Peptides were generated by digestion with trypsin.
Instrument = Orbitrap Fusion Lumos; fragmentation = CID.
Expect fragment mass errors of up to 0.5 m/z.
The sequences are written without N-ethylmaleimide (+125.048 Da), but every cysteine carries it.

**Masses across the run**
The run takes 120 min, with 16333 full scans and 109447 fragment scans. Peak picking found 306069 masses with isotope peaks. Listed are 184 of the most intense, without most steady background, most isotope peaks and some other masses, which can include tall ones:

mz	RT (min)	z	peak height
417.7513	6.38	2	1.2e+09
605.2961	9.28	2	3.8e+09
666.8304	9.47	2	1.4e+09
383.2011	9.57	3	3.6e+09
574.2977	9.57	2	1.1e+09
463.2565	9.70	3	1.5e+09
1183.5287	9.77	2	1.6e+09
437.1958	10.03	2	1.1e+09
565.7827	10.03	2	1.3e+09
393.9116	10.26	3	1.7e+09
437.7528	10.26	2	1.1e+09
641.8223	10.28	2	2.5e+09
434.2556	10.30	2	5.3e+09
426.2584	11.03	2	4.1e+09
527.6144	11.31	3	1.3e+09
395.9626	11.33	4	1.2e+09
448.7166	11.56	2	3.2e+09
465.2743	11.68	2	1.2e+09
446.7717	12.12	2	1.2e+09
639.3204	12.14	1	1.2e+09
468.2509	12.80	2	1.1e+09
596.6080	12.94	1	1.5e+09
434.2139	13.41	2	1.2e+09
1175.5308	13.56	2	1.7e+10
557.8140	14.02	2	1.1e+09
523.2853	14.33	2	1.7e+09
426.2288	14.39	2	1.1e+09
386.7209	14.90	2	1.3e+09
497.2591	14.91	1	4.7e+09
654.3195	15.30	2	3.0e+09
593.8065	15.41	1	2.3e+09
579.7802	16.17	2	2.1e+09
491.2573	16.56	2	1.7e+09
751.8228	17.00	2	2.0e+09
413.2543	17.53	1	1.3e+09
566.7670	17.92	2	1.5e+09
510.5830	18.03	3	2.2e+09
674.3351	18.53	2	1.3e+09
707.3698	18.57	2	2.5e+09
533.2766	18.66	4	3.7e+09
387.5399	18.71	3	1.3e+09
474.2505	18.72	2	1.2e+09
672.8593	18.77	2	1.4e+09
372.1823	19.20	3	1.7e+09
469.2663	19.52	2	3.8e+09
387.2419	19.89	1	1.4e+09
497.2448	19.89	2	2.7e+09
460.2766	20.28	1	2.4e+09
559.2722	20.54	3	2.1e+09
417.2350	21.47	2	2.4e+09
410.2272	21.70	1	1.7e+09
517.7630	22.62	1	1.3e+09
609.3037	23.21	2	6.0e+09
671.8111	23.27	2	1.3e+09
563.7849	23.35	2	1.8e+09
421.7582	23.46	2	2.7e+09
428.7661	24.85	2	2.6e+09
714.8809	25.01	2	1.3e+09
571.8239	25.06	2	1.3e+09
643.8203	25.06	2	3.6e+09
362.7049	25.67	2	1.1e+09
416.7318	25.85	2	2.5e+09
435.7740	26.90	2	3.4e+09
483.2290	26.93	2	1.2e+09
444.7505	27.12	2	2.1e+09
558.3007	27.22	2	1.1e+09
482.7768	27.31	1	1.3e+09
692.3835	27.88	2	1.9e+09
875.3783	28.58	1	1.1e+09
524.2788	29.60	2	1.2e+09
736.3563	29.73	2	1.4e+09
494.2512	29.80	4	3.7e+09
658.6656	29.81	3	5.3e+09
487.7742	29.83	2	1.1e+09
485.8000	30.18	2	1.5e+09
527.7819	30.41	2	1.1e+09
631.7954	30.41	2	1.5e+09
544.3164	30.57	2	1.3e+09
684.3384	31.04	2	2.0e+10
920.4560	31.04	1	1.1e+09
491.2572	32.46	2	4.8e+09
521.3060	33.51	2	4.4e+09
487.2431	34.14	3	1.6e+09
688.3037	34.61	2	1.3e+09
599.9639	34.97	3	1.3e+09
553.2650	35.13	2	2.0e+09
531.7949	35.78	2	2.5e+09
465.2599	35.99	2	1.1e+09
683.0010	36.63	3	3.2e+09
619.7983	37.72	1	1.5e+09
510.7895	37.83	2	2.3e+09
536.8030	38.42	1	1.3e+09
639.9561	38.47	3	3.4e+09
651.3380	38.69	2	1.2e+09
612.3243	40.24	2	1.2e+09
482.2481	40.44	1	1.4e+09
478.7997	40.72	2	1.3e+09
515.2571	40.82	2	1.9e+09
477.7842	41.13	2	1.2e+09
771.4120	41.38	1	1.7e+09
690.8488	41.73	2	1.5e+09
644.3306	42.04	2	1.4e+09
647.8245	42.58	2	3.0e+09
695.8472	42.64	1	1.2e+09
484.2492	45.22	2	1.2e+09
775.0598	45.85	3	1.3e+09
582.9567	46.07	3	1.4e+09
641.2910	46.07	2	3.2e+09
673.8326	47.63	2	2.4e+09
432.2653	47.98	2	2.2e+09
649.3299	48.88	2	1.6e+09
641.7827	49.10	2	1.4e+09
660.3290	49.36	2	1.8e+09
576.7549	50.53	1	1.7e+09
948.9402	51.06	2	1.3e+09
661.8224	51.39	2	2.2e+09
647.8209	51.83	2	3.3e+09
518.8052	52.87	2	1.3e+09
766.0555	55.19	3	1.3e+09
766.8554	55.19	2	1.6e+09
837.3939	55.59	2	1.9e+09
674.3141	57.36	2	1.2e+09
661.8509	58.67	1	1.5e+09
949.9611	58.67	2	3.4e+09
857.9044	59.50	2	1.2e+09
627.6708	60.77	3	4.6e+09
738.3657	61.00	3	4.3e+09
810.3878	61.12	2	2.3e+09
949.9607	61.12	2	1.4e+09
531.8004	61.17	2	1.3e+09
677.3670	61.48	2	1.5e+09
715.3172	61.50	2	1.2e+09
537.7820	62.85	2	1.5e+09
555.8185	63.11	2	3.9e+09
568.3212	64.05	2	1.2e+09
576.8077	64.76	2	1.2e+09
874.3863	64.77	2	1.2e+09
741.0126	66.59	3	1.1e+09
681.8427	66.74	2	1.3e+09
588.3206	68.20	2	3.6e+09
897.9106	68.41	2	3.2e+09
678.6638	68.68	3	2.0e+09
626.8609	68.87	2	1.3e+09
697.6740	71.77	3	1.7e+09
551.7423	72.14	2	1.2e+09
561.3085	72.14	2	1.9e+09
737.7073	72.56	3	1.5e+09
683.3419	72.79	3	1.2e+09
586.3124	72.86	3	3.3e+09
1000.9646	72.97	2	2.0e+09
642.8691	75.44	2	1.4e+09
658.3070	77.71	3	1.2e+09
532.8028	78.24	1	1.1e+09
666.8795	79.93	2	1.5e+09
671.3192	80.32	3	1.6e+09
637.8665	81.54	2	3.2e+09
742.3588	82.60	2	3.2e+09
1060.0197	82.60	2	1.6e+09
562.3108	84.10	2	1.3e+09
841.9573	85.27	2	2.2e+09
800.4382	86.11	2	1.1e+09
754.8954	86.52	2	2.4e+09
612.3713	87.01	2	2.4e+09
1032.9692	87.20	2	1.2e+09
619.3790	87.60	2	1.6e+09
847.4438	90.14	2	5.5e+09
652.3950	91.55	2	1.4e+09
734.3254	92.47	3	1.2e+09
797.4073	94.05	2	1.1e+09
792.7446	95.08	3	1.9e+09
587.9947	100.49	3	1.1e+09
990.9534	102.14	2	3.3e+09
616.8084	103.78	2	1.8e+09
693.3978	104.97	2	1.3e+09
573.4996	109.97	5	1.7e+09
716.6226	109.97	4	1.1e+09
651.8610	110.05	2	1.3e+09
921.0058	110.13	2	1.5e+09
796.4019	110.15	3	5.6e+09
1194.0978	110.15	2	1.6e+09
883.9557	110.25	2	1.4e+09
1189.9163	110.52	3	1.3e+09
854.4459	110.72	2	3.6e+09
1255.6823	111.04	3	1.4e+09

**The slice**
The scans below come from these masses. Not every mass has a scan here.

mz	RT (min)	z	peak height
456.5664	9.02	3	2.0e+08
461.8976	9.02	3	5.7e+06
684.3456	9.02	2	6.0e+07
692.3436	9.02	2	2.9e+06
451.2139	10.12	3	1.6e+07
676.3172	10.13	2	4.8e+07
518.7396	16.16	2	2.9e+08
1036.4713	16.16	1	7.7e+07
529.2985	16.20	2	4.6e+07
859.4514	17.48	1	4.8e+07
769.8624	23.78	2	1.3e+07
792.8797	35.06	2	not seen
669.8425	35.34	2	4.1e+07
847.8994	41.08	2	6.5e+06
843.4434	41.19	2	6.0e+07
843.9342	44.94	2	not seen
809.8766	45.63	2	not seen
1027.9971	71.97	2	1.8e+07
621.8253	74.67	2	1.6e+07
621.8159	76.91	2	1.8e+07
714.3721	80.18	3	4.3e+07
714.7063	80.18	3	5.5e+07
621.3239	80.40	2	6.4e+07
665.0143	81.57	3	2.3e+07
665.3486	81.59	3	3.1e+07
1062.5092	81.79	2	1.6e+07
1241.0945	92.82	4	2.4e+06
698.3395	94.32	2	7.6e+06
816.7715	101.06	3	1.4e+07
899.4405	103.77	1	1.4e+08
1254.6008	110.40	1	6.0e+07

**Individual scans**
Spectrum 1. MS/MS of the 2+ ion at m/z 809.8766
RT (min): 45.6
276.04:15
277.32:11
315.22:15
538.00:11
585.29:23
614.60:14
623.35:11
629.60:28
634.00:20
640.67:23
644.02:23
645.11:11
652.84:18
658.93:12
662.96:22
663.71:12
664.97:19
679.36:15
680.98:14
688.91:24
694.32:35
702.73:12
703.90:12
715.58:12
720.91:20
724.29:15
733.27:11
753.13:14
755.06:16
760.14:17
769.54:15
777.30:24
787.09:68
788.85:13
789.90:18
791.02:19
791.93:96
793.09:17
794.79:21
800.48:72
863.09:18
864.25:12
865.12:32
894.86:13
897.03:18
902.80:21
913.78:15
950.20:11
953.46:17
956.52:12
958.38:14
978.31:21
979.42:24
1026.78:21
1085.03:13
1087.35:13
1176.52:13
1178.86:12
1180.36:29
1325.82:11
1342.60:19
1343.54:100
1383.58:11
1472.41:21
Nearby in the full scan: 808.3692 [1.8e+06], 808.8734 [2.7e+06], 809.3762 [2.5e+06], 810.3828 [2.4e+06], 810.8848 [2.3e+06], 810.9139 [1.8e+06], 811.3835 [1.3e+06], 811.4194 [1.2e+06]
Fragment matches: -
Matches: no confident match

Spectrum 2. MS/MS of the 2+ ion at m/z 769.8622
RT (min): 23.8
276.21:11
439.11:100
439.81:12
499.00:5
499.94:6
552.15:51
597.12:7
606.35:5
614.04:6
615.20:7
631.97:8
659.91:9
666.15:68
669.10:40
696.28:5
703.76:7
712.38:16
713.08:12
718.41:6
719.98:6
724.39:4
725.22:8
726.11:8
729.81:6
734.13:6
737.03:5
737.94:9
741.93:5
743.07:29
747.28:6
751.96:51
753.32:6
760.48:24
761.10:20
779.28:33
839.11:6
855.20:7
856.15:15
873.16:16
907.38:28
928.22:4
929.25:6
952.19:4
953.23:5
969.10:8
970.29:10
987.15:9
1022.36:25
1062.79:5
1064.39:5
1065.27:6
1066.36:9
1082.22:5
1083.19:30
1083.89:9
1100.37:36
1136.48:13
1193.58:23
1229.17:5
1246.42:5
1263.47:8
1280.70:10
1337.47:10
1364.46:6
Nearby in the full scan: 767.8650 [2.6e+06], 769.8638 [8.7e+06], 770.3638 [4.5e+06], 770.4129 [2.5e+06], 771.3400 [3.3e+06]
Fragment matches: 276.21 = y2; 439.11 = y3; 552.15 = y4; 666.15 = y5; 779.28 = y6; 907.38 = y7; 1022.36 = y8; 1136.48 = y9; 1193.58 = y10; 597.12 = y10^2; 1280.70 = y11; 1337.47 = y12; 669.10 = y12^2; 713.08 = y13^2; 873.16 = b9; 987.15 = b10; 1100.37 = b11; 1263.47 = b12; 1364.46 = b13; 499.00 = b6-18; 499.94 = b6-17; 614.04 = b7-18; 615.20 = b7-17; 743.07 = b8-17; 855.20 = b9-18; 856.15 = b9-17; 970.29 = b10-17; 1082.22 = b11-18; 1246.42 = b12-17
Matches:
1. NSGSGNDQLNIYTR | firm

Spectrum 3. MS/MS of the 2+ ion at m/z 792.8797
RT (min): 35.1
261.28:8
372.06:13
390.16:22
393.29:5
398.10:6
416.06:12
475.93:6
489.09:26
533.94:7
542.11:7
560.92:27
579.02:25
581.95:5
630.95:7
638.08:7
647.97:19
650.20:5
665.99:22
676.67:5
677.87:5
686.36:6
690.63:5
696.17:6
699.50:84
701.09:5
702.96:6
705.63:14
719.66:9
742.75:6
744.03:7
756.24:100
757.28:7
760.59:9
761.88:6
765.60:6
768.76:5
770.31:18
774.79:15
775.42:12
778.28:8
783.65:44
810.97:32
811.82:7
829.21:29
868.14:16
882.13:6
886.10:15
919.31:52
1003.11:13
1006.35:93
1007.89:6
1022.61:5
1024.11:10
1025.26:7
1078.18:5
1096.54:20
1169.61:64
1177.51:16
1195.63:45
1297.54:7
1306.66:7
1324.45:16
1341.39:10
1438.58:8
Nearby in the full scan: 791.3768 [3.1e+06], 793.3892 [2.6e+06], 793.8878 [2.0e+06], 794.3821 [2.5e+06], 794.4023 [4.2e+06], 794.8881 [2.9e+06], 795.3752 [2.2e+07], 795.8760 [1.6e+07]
Fragment matches: 390.16 = y3; 489.09 = y4; 699.50 = y6; 756.24 = y7; 919.31 = y8; 1006.35 = y9; 1169.61 = y10; 1297.54 = y12; 416.06 = b5; 579.02 = b6; 665.99 = b7; 829.21 = b8; 886.10 = b9; 1096.54 = b11; 1195.63 = b12; 1324.45 = b13; 1438.58 = b14; 372.06 = y3-18; 398.10 = b5-18; 560.92 = b6-18; 647.97 = b7-18; 868.14 = b9-18; 1078.18 = b11-18; 1177.51 = b12-18; 638.08 = a7; 783.65 = p-18^2; 757.28 = y7+i
Matches:
1. GETGAYSYGPIVENK | firm

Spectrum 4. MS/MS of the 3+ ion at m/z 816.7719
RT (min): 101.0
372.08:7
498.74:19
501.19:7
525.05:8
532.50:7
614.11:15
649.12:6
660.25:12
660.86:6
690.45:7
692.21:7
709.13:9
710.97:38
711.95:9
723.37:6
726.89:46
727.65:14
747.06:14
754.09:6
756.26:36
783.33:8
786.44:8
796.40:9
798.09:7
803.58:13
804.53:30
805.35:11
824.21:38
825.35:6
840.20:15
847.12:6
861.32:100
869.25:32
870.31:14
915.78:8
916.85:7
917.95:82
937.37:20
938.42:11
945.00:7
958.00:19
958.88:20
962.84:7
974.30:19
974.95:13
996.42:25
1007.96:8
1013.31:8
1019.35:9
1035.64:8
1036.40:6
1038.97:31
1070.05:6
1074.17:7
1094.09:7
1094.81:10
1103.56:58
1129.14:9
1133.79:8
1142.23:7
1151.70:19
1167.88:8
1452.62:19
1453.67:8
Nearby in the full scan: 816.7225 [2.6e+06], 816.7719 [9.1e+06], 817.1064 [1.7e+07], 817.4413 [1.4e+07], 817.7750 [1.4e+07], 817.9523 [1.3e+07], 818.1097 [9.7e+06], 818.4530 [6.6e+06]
Fragment matches: 525.05 = y4; 710.97 = y5; 824.21 = y6; 937.37 = y7; 1452.62 = y12; 726.89 = y12^2; 861.32 = y14^2; 917.95 = y15^2; 974.30 = y16^2; 1038.97 = y17^2; 1103.56 = y18^2; 1167.88 = y19^2; 372.08 = b3; 501.19 = b4; 614.11 = b5; 840.20 = b7; 996.42 = b8; 498.74 = b8^2; 756.26 = b13^2; 869.25 = b15^2; 1019.35 = b17^2; 1070.05 = b18^2; 1151.70 = b19^2; 709.13 = b6-18; 796.40 = y13-17^2 or y13-18^2; 711.95 = y5+i; 825.35 = y6+i; 938.42 = y7+i; 1453.67 = y12+i
Matches:
1. LEEELIIRPTSETIIWNTYK | firm

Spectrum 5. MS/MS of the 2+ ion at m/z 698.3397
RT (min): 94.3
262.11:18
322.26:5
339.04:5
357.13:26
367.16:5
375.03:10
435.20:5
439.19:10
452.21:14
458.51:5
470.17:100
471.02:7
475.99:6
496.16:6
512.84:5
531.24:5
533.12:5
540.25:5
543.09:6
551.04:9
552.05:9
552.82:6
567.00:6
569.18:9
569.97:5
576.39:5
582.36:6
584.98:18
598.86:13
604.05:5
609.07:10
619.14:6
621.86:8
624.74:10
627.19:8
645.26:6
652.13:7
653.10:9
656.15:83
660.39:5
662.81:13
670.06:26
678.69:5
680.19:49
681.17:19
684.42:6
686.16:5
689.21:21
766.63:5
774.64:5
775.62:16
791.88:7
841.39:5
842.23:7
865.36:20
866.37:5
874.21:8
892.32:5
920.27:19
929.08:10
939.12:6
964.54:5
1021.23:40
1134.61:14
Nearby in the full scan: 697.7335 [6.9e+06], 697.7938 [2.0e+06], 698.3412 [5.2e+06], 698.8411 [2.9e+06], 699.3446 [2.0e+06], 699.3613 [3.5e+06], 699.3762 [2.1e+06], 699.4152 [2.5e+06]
Fragment matches: 435.20 = y3; 920.27 = y6; 1021.23 = y7; 1134.61 = y8; 624.74 = y9^2; 262.11 = b2; 375.03 = b3; 475.99 = b4; 604.05 = b5; 645.26 = y4-18; 357.13 = b3-18; 689.21 = p-18^2
Matches:
1. FNITQECIFR | good

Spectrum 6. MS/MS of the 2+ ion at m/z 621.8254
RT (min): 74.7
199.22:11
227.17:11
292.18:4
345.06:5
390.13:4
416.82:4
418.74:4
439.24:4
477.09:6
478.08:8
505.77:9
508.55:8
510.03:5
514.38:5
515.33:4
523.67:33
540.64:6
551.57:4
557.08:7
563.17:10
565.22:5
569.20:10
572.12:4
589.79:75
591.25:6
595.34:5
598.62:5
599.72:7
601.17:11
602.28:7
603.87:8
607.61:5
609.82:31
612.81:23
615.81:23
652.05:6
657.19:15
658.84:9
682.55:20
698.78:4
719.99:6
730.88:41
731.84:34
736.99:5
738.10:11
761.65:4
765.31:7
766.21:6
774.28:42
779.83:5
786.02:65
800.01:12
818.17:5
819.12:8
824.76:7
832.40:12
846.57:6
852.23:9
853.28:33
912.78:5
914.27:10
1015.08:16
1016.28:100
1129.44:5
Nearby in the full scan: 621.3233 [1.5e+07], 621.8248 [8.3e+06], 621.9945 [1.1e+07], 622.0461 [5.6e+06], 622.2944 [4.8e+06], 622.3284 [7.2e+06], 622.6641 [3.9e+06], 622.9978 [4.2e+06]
Fragment matches: 852.23 = y7; 1015.08 = y8; 508.55 = y8^2; 227.17 = b2; 390.13 = b3; 652.05 = b5; 765.31 = b6; 345.06 = y3-17; 572.12 = y5-18; 199.22 = a2
Matches:
1. LLYDFLDQSK isolated at M+1 | tentative

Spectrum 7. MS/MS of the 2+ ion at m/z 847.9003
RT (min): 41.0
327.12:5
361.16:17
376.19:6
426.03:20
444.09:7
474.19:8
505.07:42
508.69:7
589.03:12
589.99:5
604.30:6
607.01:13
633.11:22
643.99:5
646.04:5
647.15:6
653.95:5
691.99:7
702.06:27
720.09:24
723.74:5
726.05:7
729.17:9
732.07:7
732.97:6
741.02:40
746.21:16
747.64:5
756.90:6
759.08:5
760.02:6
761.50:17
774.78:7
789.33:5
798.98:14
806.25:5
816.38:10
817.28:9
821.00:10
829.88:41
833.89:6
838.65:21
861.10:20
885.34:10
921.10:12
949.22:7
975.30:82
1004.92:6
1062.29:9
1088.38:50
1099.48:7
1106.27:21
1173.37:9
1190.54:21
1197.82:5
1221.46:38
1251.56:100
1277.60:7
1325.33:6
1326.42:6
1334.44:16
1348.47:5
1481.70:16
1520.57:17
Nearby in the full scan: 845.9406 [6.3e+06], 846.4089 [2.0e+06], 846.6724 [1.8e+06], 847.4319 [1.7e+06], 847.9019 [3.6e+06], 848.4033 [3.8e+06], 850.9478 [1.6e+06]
Fragment matches: 505.07 = y4; 633.11 = y5; 746.21 = y6; 861.10 = y7; 975.30 = y8; 1088.38 = y9; 1251.56 = y10; 444.09 = b5; 607.01 = b6; 720.09 = b7; 949.22 = b9; 1062.29 = b10; 1190.54 = b11; 1520.57 = b14; 729.17 = y6-17; 327.12 = b4-18; 426.03 = b5-18; 589.03 = b6-18; 816.38 = b8-18; 1173.37 = b11-17; 806.25 = a8; 838.65 = p-18^2; 589.99 = b6-18+i
Matches:
1. GGETVYINDLQSNER | firm

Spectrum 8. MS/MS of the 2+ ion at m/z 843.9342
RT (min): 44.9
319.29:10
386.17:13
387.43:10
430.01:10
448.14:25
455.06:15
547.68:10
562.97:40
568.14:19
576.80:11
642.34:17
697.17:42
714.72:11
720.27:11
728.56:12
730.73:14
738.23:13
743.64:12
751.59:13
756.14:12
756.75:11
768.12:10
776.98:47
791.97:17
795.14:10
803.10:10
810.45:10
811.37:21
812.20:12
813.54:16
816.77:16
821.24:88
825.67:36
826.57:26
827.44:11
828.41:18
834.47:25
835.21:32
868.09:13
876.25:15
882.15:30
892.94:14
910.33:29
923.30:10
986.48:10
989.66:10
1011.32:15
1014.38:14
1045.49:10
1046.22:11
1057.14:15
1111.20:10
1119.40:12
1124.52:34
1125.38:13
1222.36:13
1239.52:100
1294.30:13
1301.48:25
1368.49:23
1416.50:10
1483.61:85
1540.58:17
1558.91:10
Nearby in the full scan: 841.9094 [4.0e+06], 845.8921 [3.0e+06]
Fragment matches: 448.14 = y4; 562.97 = y5; 776.98 = y7; 876.25 = y8; 1119.40 = y10; 1416.50 = y13; 455.06 = b4; 568.14 = b5; 697.17 = b6; 811.37 = b7; 910.33 = b8; 1011.32 = b9; 1124.52 = b10; 1239.52 = b11; 1368.49 = b12; 1483.61 = b13; 1540.58 = b14; 835.21 = p-18^2; 812.20 = b7+i; 1125.38 = b10+i
Matches:
1. RNALLENVTLDEN(deam)GK | firm

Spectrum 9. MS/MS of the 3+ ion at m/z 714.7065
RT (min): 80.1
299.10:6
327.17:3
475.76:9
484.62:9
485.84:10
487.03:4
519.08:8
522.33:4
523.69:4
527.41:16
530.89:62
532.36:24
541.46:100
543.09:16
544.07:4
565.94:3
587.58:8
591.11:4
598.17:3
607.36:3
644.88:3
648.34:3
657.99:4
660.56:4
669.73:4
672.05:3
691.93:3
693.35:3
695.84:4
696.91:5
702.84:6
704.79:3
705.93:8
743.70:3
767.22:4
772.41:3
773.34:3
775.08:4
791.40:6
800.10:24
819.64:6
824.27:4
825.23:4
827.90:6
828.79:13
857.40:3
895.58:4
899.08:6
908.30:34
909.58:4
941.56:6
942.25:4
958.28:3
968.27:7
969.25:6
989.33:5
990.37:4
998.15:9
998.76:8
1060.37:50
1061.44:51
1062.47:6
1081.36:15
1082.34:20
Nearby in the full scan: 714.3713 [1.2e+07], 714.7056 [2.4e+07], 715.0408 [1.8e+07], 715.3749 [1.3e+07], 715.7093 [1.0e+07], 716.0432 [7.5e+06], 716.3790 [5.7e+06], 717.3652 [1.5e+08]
Fragment matches: 543.09 = y5; 1060.37 = y9; 530.89 = y9^2; 767.22 = b8; 968.27 = b10; 484.62 = b10^2; 1081.36 = b11; 541.46 = b11^2; 800.10 = b15^2; 828.79 = b16^2; 998.15 = b19^2; 475.76 = b10-18^2; 532.36 = b11-18^2; 544.07 = y5+i
Matches:
1. AHGALFIGSNLPEQYGPELK isolated at M+1 | good

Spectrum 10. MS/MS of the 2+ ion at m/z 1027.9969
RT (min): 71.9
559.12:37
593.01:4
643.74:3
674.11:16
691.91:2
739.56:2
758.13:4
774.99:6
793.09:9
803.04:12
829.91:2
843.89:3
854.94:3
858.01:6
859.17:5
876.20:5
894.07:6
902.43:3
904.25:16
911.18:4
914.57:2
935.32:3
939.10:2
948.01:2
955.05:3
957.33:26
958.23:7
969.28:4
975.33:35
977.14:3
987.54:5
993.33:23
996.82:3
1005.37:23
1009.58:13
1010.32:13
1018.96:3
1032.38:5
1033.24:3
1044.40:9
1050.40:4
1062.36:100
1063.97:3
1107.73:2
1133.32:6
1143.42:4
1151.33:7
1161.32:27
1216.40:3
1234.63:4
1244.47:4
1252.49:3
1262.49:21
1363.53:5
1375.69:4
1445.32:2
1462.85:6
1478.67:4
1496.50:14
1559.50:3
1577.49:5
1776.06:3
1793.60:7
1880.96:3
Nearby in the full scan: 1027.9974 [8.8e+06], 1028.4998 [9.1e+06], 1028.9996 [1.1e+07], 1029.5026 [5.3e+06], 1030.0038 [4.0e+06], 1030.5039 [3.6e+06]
Fragment matches: 559.12 = y5; 674.11 = y6; 803.04 = y7; 904.25 = y8; 1005.37 = y9; 1062.36 = y10; 1161.32 = y11; 1262.49 = y12; 1375.69 = y13; 1577.49 = y15; 593.01 = b5; 793.09 = b7; 993.33 = b9; 1050.40 = b10; 1151.33 = b11; 1252.49 = b12; 1496.50 = b14; 1793.60 = b17; 1044.40 = y10-18; 1143.42 = y11-18; 1244.47 = y12-18; 1559.50 = y15-18; 876.20 = b8-18; 1032.38 = b10-18; 1133.32 = b11-18; 1363.53 = b13-18; 975.33 = b9-18 or y18-18^2; 1018.96 = p-18^2
Matches:
1. SYNLDSLTVGTTEDPTVSR | firm

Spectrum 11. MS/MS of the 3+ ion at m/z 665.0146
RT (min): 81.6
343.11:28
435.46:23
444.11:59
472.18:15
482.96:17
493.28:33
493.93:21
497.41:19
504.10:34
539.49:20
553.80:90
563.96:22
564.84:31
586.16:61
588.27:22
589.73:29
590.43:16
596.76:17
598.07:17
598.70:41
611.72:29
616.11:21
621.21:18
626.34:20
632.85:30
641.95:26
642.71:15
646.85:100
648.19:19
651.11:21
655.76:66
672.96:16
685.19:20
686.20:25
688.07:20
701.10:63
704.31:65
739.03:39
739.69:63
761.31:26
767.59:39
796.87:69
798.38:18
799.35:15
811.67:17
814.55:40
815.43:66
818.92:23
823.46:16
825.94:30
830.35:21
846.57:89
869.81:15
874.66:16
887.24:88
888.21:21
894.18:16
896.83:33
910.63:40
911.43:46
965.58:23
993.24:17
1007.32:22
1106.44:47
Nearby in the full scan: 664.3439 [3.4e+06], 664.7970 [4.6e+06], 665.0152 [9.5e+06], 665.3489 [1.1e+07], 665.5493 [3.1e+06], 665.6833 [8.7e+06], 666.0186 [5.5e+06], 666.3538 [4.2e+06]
Fragment matches: 343.11 = y3; 472.18 = y4; 586.16 = y5; 701.10 = y6; 887.24 = y7; 444.11 = y7^2; 493.93 = y8^2; 598.70 = y10^2; 648.19 = y11^2; 830.35 = y14^2; 894.18 = b8; 1007.32 = b9; 504.10 = b9^2; 1106.44 = b10; 553.80 = b10^2; 646.85 = b11^2; 704.31 = b12^2; 761.31 = b13^2; 825.94 = b14^2; 874.66 = b15^2; 888.21 = y7+i
Matches:
1. LGYINHVPLVWDNEPAR | firm

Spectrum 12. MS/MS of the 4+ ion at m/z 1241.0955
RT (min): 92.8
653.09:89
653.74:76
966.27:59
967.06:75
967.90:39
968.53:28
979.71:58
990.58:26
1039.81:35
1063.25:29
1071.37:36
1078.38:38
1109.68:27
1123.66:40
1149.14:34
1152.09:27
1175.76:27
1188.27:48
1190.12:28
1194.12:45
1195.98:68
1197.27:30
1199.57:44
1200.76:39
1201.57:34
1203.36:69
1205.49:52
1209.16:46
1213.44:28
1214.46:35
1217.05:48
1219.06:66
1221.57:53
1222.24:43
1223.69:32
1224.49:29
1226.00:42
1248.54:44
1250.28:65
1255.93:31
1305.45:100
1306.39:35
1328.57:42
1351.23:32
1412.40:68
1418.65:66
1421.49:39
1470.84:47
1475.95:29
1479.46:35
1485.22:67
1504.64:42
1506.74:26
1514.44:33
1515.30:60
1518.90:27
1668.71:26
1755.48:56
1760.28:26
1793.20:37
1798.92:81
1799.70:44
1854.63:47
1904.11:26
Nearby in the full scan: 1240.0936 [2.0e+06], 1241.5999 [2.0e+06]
Fragment matches: -
Matches: no confident match

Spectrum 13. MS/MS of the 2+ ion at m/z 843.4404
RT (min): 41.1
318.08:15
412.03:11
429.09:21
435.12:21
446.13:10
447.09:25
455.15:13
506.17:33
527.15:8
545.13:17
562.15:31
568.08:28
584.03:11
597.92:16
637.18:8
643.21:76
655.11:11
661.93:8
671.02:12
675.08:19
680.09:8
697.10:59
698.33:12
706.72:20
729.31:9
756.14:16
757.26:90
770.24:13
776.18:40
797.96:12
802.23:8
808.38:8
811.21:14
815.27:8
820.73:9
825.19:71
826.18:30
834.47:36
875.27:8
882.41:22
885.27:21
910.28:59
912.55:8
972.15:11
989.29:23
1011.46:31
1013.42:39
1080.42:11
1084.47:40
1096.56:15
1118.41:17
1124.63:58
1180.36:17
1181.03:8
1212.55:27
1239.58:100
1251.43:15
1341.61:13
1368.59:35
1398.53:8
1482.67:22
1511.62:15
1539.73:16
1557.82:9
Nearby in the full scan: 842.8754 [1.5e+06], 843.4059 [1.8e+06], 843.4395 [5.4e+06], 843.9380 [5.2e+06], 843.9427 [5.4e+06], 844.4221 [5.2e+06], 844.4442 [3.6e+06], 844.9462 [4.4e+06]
Compared with scan 8, the neutral mass is about 0.99 Da lighter. Recurring here: scan 8's b5, b6, b7, b8, b9, b10, b11 and b12.
Fragment matches: 318.08 = y3; 447.09 = y4; 562.15 = y5; 675.08 = y6; 776.18 = y7; 875.27 = y8; 989.29 = y9; 1118.41 = y10; 455.15 = b4; 568.08 = b5; 697.10 = b6; 811.21 = b7; 910.28 = b8; 1011.46 = b9; 506.17 = b9^2; 1124.63 = b10; 1239.58 = b11; 1368.59 = b12; 1482.67 = b13; 1539.73 = b14; 770.24 = b14^2; 545.13 = y5-17; 1398.53 = y13-17; 680.09 = b6-17; 882.41 = a8; 1096.56 = a10; 429.09 = y4-18 or y8-18^2; 1511.62 = y14-18 or a14; 834.47 = p-18^2
Matches:
1. RNALLENVTLDENGK | firm

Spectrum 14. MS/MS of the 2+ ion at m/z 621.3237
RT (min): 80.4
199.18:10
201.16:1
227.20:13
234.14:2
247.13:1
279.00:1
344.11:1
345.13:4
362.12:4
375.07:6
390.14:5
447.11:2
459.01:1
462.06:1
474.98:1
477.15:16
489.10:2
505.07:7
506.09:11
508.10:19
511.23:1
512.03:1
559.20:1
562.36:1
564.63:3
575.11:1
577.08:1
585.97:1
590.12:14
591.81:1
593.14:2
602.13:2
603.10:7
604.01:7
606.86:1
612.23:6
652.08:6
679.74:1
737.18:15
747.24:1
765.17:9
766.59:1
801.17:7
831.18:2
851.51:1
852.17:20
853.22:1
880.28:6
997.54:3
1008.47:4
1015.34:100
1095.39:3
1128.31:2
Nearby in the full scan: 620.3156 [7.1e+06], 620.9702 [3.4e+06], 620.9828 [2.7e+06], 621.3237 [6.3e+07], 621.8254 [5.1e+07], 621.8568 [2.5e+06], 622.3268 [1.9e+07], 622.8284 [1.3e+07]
Fragment matches: 234.14 = y2; 590.12 = y5; 737.18 = y6; 852.17 = y7; 1015.34 = y8; 508.10 = y8^2; 1128.31 = y9; 564.63 = y9^2; 227.20 = b2; 390.14 = b3; 505.07 = b4; 652.08 = b5; 765.17 = b6; 880.28 = b7; 1008.47 = b8; 1095.39 = b9; 345.13 = y3-17; 199.18 = a2; 477.15 = y4 or a4; 612.23 = p-18^2; 853.22 = y7+i
Matches:
1. LLYDFLDQSK | firm

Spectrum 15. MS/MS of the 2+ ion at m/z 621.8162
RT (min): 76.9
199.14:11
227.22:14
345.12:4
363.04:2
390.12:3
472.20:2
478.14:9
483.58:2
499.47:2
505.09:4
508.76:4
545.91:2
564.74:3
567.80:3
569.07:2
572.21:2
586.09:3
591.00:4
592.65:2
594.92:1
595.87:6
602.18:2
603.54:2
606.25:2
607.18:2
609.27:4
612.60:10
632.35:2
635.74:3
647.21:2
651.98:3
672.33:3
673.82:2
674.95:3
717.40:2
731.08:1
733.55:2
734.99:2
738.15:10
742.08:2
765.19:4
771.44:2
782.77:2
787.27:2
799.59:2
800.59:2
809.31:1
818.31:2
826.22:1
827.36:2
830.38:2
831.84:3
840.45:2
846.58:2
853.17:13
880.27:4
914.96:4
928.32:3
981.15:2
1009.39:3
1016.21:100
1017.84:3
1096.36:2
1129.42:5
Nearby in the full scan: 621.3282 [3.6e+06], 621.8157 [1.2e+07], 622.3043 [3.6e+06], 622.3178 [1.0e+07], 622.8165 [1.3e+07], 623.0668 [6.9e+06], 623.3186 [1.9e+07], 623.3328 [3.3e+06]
Relative to scan 14, this peptide measures about 0.98 Da heavier. Recurring here: that scan's b2, b3, b4, b5, b6 and b7.
Fragment matches: 363.04 = y3; 478.14 = y4; 591.00 = y5; 738.15 = y6; 853.17 = y7; 1016.21 = y8; 508.76 = y8^2; 1129.42 = y9; 227.22 = b2; 390.12 = b3; 505.09 = b4; 651.98 = b5; 765.19 = b6; 880.27 = b7; 1009.39 = b8; 1096.36 = b9; 345.12 = y3-18; 199.14 = a2; 612.60 = p-18^2
Matches:
1. LLYDFLDQ(deam)SK | firm

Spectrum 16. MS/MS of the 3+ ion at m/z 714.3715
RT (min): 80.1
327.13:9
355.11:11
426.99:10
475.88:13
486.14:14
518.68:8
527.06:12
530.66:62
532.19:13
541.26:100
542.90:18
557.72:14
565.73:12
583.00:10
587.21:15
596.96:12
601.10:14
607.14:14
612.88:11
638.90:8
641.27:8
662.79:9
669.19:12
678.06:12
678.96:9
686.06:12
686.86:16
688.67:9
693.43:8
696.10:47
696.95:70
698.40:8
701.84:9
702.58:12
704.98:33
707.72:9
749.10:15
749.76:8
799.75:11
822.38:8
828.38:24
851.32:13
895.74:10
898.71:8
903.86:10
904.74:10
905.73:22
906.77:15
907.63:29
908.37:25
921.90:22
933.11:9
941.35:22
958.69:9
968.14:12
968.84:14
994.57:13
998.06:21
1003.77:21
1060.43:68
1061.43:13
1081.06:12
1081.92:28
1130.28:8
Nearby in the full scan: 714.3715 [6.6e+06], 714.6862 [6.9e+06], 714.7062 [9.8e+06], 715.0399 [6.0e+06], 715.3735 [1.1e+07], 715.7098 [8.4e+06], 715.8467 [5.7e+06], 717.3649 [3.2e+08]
Fragment matches: 486.14 = y4; 1060.43 = y9; 530.66 = y9^2; 587.21 = y10^2; 541.26 = b11^2; 799.75 = b15^2; 828.38 = b16^2; 941.35 = b18^2; 998.06 = b19^2; 1061.43 = y9+i
Matches:
1. AHGALFIGSNLPEQYGPELK | good

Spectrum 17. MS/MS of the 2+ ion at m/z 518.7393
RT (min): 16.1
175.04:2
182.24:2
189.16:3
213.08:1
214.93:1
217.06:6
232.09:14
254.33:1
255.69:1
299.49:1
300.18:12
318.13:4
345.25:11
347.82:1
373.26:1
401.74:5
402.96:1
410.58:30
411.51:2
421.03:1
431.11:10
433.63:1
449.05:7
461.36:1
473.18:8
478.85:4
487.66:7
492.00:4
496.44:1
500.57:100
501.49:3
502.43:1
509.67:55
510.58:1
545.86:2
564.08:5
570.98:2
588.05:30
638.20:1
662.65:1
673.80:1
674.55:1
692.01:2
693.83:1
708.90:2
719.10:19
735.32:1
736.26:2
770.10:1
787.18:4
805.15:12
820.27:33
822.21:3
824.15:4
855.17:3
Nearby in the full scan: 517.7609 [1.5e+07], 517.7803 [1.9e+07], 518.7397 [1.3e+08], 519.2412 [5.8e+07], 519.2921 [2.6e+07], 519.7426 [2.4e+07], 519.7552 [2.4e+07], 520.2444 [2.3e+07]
Fragment matches: 232.09 = y2; 345.25 = y3; 473.18 = y4; 588.05 = y5; 719.10 = y6; 820.27 = y7; 410.58 = y7^2; 217.06 = b2; 318.13 = b3; 449.05 = b4; 564.08 = b5; 692.01 = b6; 805.15 = b7; 300.18 = b3-18; 431.11 = b4-18; 787.18 = b7-18; 189.16 = a2; 509.67 = p-18^2
Matches:
1. DTTMDQLGR | firm

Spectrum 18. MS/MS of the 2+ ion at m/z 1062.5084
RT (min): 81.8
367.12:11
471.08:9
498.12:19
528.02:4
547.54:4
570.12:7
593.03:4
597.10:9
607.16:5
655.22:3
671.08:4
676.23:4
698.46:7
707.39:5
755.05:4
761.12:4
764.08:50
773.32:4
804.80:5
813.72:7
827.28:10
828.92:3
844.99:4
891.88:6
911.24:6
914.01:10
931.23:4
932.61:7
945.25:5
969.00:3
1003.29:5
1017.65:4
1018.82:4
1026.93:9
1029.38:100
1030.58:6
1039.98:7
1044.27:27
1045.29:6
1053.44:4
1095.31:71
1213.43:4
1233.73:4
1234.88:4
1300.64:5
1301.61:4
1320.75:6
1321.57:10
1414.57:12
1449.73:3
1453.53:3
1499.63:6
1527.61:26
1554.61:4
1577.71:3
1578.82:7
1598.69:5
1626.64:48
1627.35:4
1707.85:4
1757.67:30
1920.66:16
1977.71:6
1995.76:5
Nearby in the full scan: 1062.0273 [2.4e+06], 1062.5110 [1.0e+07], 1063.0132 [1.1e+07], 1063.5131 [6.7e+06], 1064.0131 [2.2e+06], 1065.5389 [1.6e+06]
Fragment matches: 367.12 = y3; 498.12 = y4; 597.10 = y5; 911.24 = y8; 1095.31 = y10; 1453.53 = y13; 1554.61 = y14; 827.28 = y15^2; 891.88 = y16^2; 471.08 = b3; 570.12 = b4; 671.08 = b5; 1029.38 = b8; 1213.43 = b10; 607.16 = b10^2; 1414.57 = b12; 1527.61 = b13; 764.08 = b13^2; 1626.64 = b14; 813.72 = b14^2; 1757.67 = b15; 1920.66 = b16; 1977.71 = b17; 1499.63 = a13; 1598.69 = a14; 1053.44 = p-18^2
Matches:
1. CIEVTSRDPSSNIVMYGK | firm

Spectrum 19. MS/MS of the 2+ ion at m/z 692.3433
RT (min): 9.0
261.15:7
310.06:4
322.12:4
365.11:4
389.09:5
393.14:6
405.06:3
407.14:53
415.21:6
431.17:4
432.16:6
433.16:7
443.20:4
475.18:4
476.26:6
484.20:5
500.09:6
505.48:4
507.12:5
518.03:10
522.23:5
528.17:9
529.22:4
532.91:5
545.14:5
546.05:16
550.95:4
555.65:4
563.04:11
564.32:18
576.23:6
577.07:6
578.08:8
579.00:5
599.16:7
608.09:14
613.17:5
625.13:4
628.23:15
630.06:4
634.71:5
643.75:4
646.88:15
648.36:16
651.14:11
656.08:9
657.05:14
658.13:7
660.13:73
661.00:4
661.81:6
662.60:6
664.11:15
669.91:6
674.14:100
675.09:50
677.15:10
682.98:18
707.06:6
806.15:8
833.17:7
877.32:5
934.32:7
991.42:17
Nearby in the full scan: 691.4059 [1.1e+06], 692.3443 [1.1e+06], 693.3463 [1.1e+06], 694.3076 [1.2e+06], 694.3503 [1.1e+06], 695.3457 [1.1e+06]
Fragment matches: 322.12 = y2; 507.12 = y5; 578.08 = y6; 677.15 = y7; 833.17 = y9; 550.95 = b6; 608.09 = b7; 707.06 = b8; 806.15 = b9; 877.32 = b10; 660.13 = y7-17; 365.11 = a4; 991.42 = y11 or b12; 682.98 = p-18^2; 661.00 = y7-17+i
Matches:
1. PASHGTGVVAGGAM(ox)R | firm

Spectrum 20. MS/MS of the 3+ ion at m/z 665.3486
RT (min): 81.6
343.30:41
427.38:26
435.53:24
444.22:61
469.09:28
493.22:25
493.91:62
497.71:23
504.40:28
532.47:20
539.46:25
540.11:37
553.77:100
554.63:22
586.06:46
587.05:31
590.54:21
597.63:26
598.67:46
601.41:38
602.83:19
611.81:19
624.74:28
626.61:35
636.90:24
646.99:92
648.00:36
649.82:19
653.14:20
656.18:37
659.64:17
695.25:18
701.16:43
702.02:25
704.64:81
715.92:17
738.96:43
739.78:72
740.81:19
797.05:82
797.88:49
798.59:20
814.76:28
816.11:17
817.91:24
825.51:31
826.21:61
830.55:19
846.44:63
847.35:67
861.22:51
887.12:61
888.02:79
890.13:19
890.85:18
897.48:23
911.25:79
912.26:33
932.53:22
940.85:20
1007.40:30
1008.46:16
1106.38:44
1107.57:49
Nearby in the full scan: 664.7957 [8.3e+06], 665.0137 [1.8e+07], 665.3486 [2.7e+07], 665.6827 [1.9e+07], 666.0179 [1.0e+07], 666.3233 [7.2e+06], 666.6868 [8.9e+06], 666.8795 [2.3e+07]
Fragment matches: 586.06 = y5; 701.16 = y6; 887.12 = y7; 444.22 = y7^2; 493.91 = y8^2; 598.67 = y10^2; 830.55 = y14^2; 940.85 = y16^2; 797.05 = b7; 1007.40 = b9; 504.40 = b9^2; 1106.38 = b10; 553.77 = b10^2; 646.99 = b11^2; 704.64 = b12^2; 826.21 = b14^2; 695.25 = b12-18^2; 702.02 = y6+i; 797.88 = b7+i; 1008.46 = b9+i
Matches:
1. LGYINHVPLVWDNEPAR isolated at M+1 | firm

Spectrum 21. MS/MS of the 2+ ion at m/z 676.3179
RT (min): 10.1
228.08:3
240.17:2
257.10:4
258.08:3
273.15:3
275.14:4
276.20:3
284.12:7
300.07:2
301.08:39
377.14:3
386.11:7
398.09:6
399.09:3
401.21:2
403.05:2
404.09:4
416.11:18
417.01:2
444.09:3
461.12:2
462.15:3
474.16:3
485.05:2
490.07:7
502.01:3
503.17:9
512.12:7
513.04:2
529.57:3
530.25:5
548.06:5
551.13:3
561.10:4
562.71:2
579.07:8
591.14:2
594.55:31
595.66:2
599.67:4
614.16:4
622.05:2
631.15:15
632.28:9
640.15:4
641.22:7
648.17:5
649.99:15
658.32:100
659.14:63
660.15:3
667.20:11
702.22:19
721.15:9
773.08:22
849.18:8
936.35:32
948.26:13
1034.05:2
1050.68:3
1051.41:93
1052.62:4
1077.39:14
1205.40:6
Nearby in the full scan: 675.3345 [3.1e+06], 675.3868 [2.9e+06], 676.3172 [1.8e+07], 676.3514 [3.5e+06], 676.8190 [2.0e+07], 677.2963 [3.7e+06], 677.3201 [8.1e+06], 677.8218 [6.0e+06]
Fragment matches: 275.14 = y2; 404.09 = y3; 503.17 = y4; 631.15 = y5; 702.22 = y6; 936.35 = y8; 1051.41 = y9; 594.55 = y10^2; 301.08 = b2; 416.11 = b3; 579.07 = b4; 649.99 = b5; 721.15 = b6; 849.18 = b7; 948.26 = b8; 1077.39 = b9; 1205.40 = b10; 257.10 = y2-18; 386.11 = y3-18; 485.05 = y4-18; 614.16 = y5-17; 398.09 = b3-18; 561.10 = b4-18; 273.15 = a2; 551.13 = a4; 667.20 = p-18^2; 417.01 = b3+i
Matches:
1. YHDYAAQVEQK | firm

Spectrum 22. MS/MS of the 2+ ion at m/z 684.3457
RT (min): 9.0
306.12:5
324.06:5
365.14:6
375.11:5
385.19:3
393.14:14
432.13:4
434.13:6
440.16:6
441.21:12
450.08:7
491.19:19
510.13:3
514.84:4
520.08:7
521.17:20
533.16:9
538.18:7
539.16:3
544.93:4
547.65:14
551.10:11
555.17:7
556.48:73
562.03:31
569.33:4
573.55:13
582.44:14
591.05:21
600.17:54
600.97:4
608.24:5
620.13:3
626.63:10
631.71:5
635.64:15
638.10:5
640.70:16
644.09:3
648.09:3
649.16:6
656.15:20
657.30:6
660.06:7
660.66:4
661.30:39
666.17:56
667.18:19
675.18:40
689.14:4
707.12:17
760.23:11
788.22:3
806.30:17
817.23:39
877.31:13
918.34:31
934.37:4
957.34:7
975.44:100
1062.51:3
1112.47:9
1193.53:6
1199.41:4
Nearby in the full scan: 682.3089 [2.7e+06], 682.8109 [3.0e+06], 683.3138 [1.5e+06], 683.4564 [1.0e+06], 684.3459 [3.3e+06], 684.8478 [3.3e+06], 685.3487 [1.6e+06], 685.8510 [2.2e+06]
Relative to scan 19, this peptide measures about 16.00 Da lighter. The peaks in common include that scan's b6, b7, b8, b9 and b10. Shifted by that mass: scan 19's y2 to 306.12, y5 to 491.19, y6 to 562.03, y7 to 661.30, y9 to 817.23.
Fragment matches: 306.12 = y2; 434.13 = y4; 491.19 = y5; 562.03 = y6; 661.30 = y7; 760.23 = y8; 817.23 = y9; 918.34 = y10; 975.44 = y11; 1112.47 = y12; 556.48 = y12^2; 1199.41 = y13; 600.17 = y13^2; 635.64 = y14^2; 393.14 = b4; 450.08 = b5; 551.10 = b6; 608.24 = b7; 707.12 = b8; 806.30 = b9; 877.31 = b10; 934.37 = b11; 1062.51 = b13; 1193.53 = b14; 644.09 = y7-17; 957.34 = y11-18; 547.65 = y12-18^2; 626.63 = y14-18^2; 375.11 = b4-18; 432.13 = b5-18; 533.16 = b6-18; 689.14 = b8-18; 788.22 = b9-18; 365.14 = a4; 675.18 = p-18^2
Matches:
1. PASHGTGVVAGGAMR | firm

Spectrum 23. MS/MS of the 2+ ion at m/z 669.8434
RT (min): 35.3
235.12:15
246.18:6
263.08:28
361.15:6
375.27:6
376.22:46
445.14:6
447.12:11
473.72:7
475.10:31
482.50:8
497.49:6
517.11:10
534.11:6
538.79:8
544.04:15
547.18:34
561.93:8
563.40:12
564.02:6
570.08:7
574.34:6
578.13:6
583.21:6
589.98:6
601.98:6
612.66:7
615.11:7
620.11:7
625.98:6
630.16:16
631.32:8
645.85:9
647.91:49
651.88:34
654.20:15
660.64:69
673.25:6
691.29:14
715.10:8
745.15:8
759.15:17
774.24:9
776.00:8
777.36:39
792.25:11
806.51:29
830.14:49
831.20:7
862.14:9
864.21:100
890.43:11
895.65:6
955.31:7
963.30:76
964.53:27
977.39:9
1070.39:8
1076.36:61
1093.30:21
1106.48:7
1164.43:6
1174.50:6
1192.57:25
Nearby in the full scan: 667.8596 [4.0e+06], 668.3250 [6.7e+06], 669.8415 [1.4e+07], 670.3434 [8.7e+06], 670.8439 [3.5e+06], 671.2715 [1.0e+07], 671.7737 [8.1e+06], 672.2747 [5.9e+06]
Fragment matches: 246.18 = y2; 361.15 = y3; 547.18 = y5; 647.91 = y6; 777.36 = y7; 864.21 = y8; 963.30 = y9; 482.50 = y9^2; 1076.36 = y10; 538.79 = y10^2; 620.11 = y11^2; 263.08 = b2; 376.22 = b3; 475.10 = b4; 691.29 = b6; 792.25 = b7; 1093.30 = b10; 1192.57 = b11; 630.16 = y6-18; 759.15 = y7-18; 544.04 = b5-18; 673.25 = b6-18; 774.24 = b7-18; 1174.50 = b11-18; 235.12 = a2; 447.12 = a4; 534.11 = a5; 1164.43 = a11; 660.64 = p-18^2; 631.32 = y6-18+i
Matches:
1. VYLVSETGEDVK | firm

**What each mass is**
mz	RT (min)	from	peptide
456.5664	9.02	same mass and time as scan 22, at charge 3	PASHGTGVVAGGAMR
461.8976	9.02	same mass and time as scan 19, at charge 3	PASHGTGVVAGGAM(ox)R
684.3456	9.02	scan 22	PASHGTGVVAGGAMR
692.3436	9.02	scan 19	PASHGTGVVAGGAM(ox)R
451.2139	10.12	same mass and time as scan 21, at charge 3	YHDYAAQVEQK
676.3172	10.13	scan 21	YHDYAAQVEQK
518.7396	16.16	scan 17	DTTMDQLGR
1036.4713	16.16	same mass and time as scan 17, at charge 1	DTTMDQLGR
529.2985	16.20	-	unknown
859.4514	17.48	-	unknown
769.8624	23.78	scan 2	NSGSGNDQLNIYTR
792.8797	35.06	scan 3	GETGAYSYGPIVENK
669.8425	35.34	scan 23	VYLVSETGEDVK
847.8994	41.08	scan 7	GGETVYINDLQSNER
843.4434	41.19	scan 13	RNALLENVTLDENGK
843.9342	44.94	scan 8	RNALLENVTLDEN(deam)GK
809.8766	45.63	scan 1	unknown
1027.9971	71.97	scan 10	SYNLDSLTVGTTEDPTVSR
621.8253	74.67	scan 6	LLYDFLDQSK isolated at M+1 (uncertain)
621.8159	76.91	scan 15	LLYDFLDQ(deam)SK
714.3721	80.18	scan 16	AHGALFIGSNLPEQYGPELK
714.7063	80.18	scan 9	AHGALFIGSNLPEQYGPELK isolated at M+1
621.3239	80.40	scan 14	LLYDFLDQSK
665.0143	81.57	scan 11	LGYINHVPLVWDNEPAR
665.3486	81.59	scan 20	LGYINHVPLVWDNEPAR isolated at M+1
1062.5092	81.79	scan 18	CIEVTSRDPSSNIVMYGK
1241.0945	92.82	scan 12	unknown
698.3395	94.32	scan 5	FNITQECIFR
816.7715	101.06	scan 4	LEEELIIRPTSETIIWNTYK
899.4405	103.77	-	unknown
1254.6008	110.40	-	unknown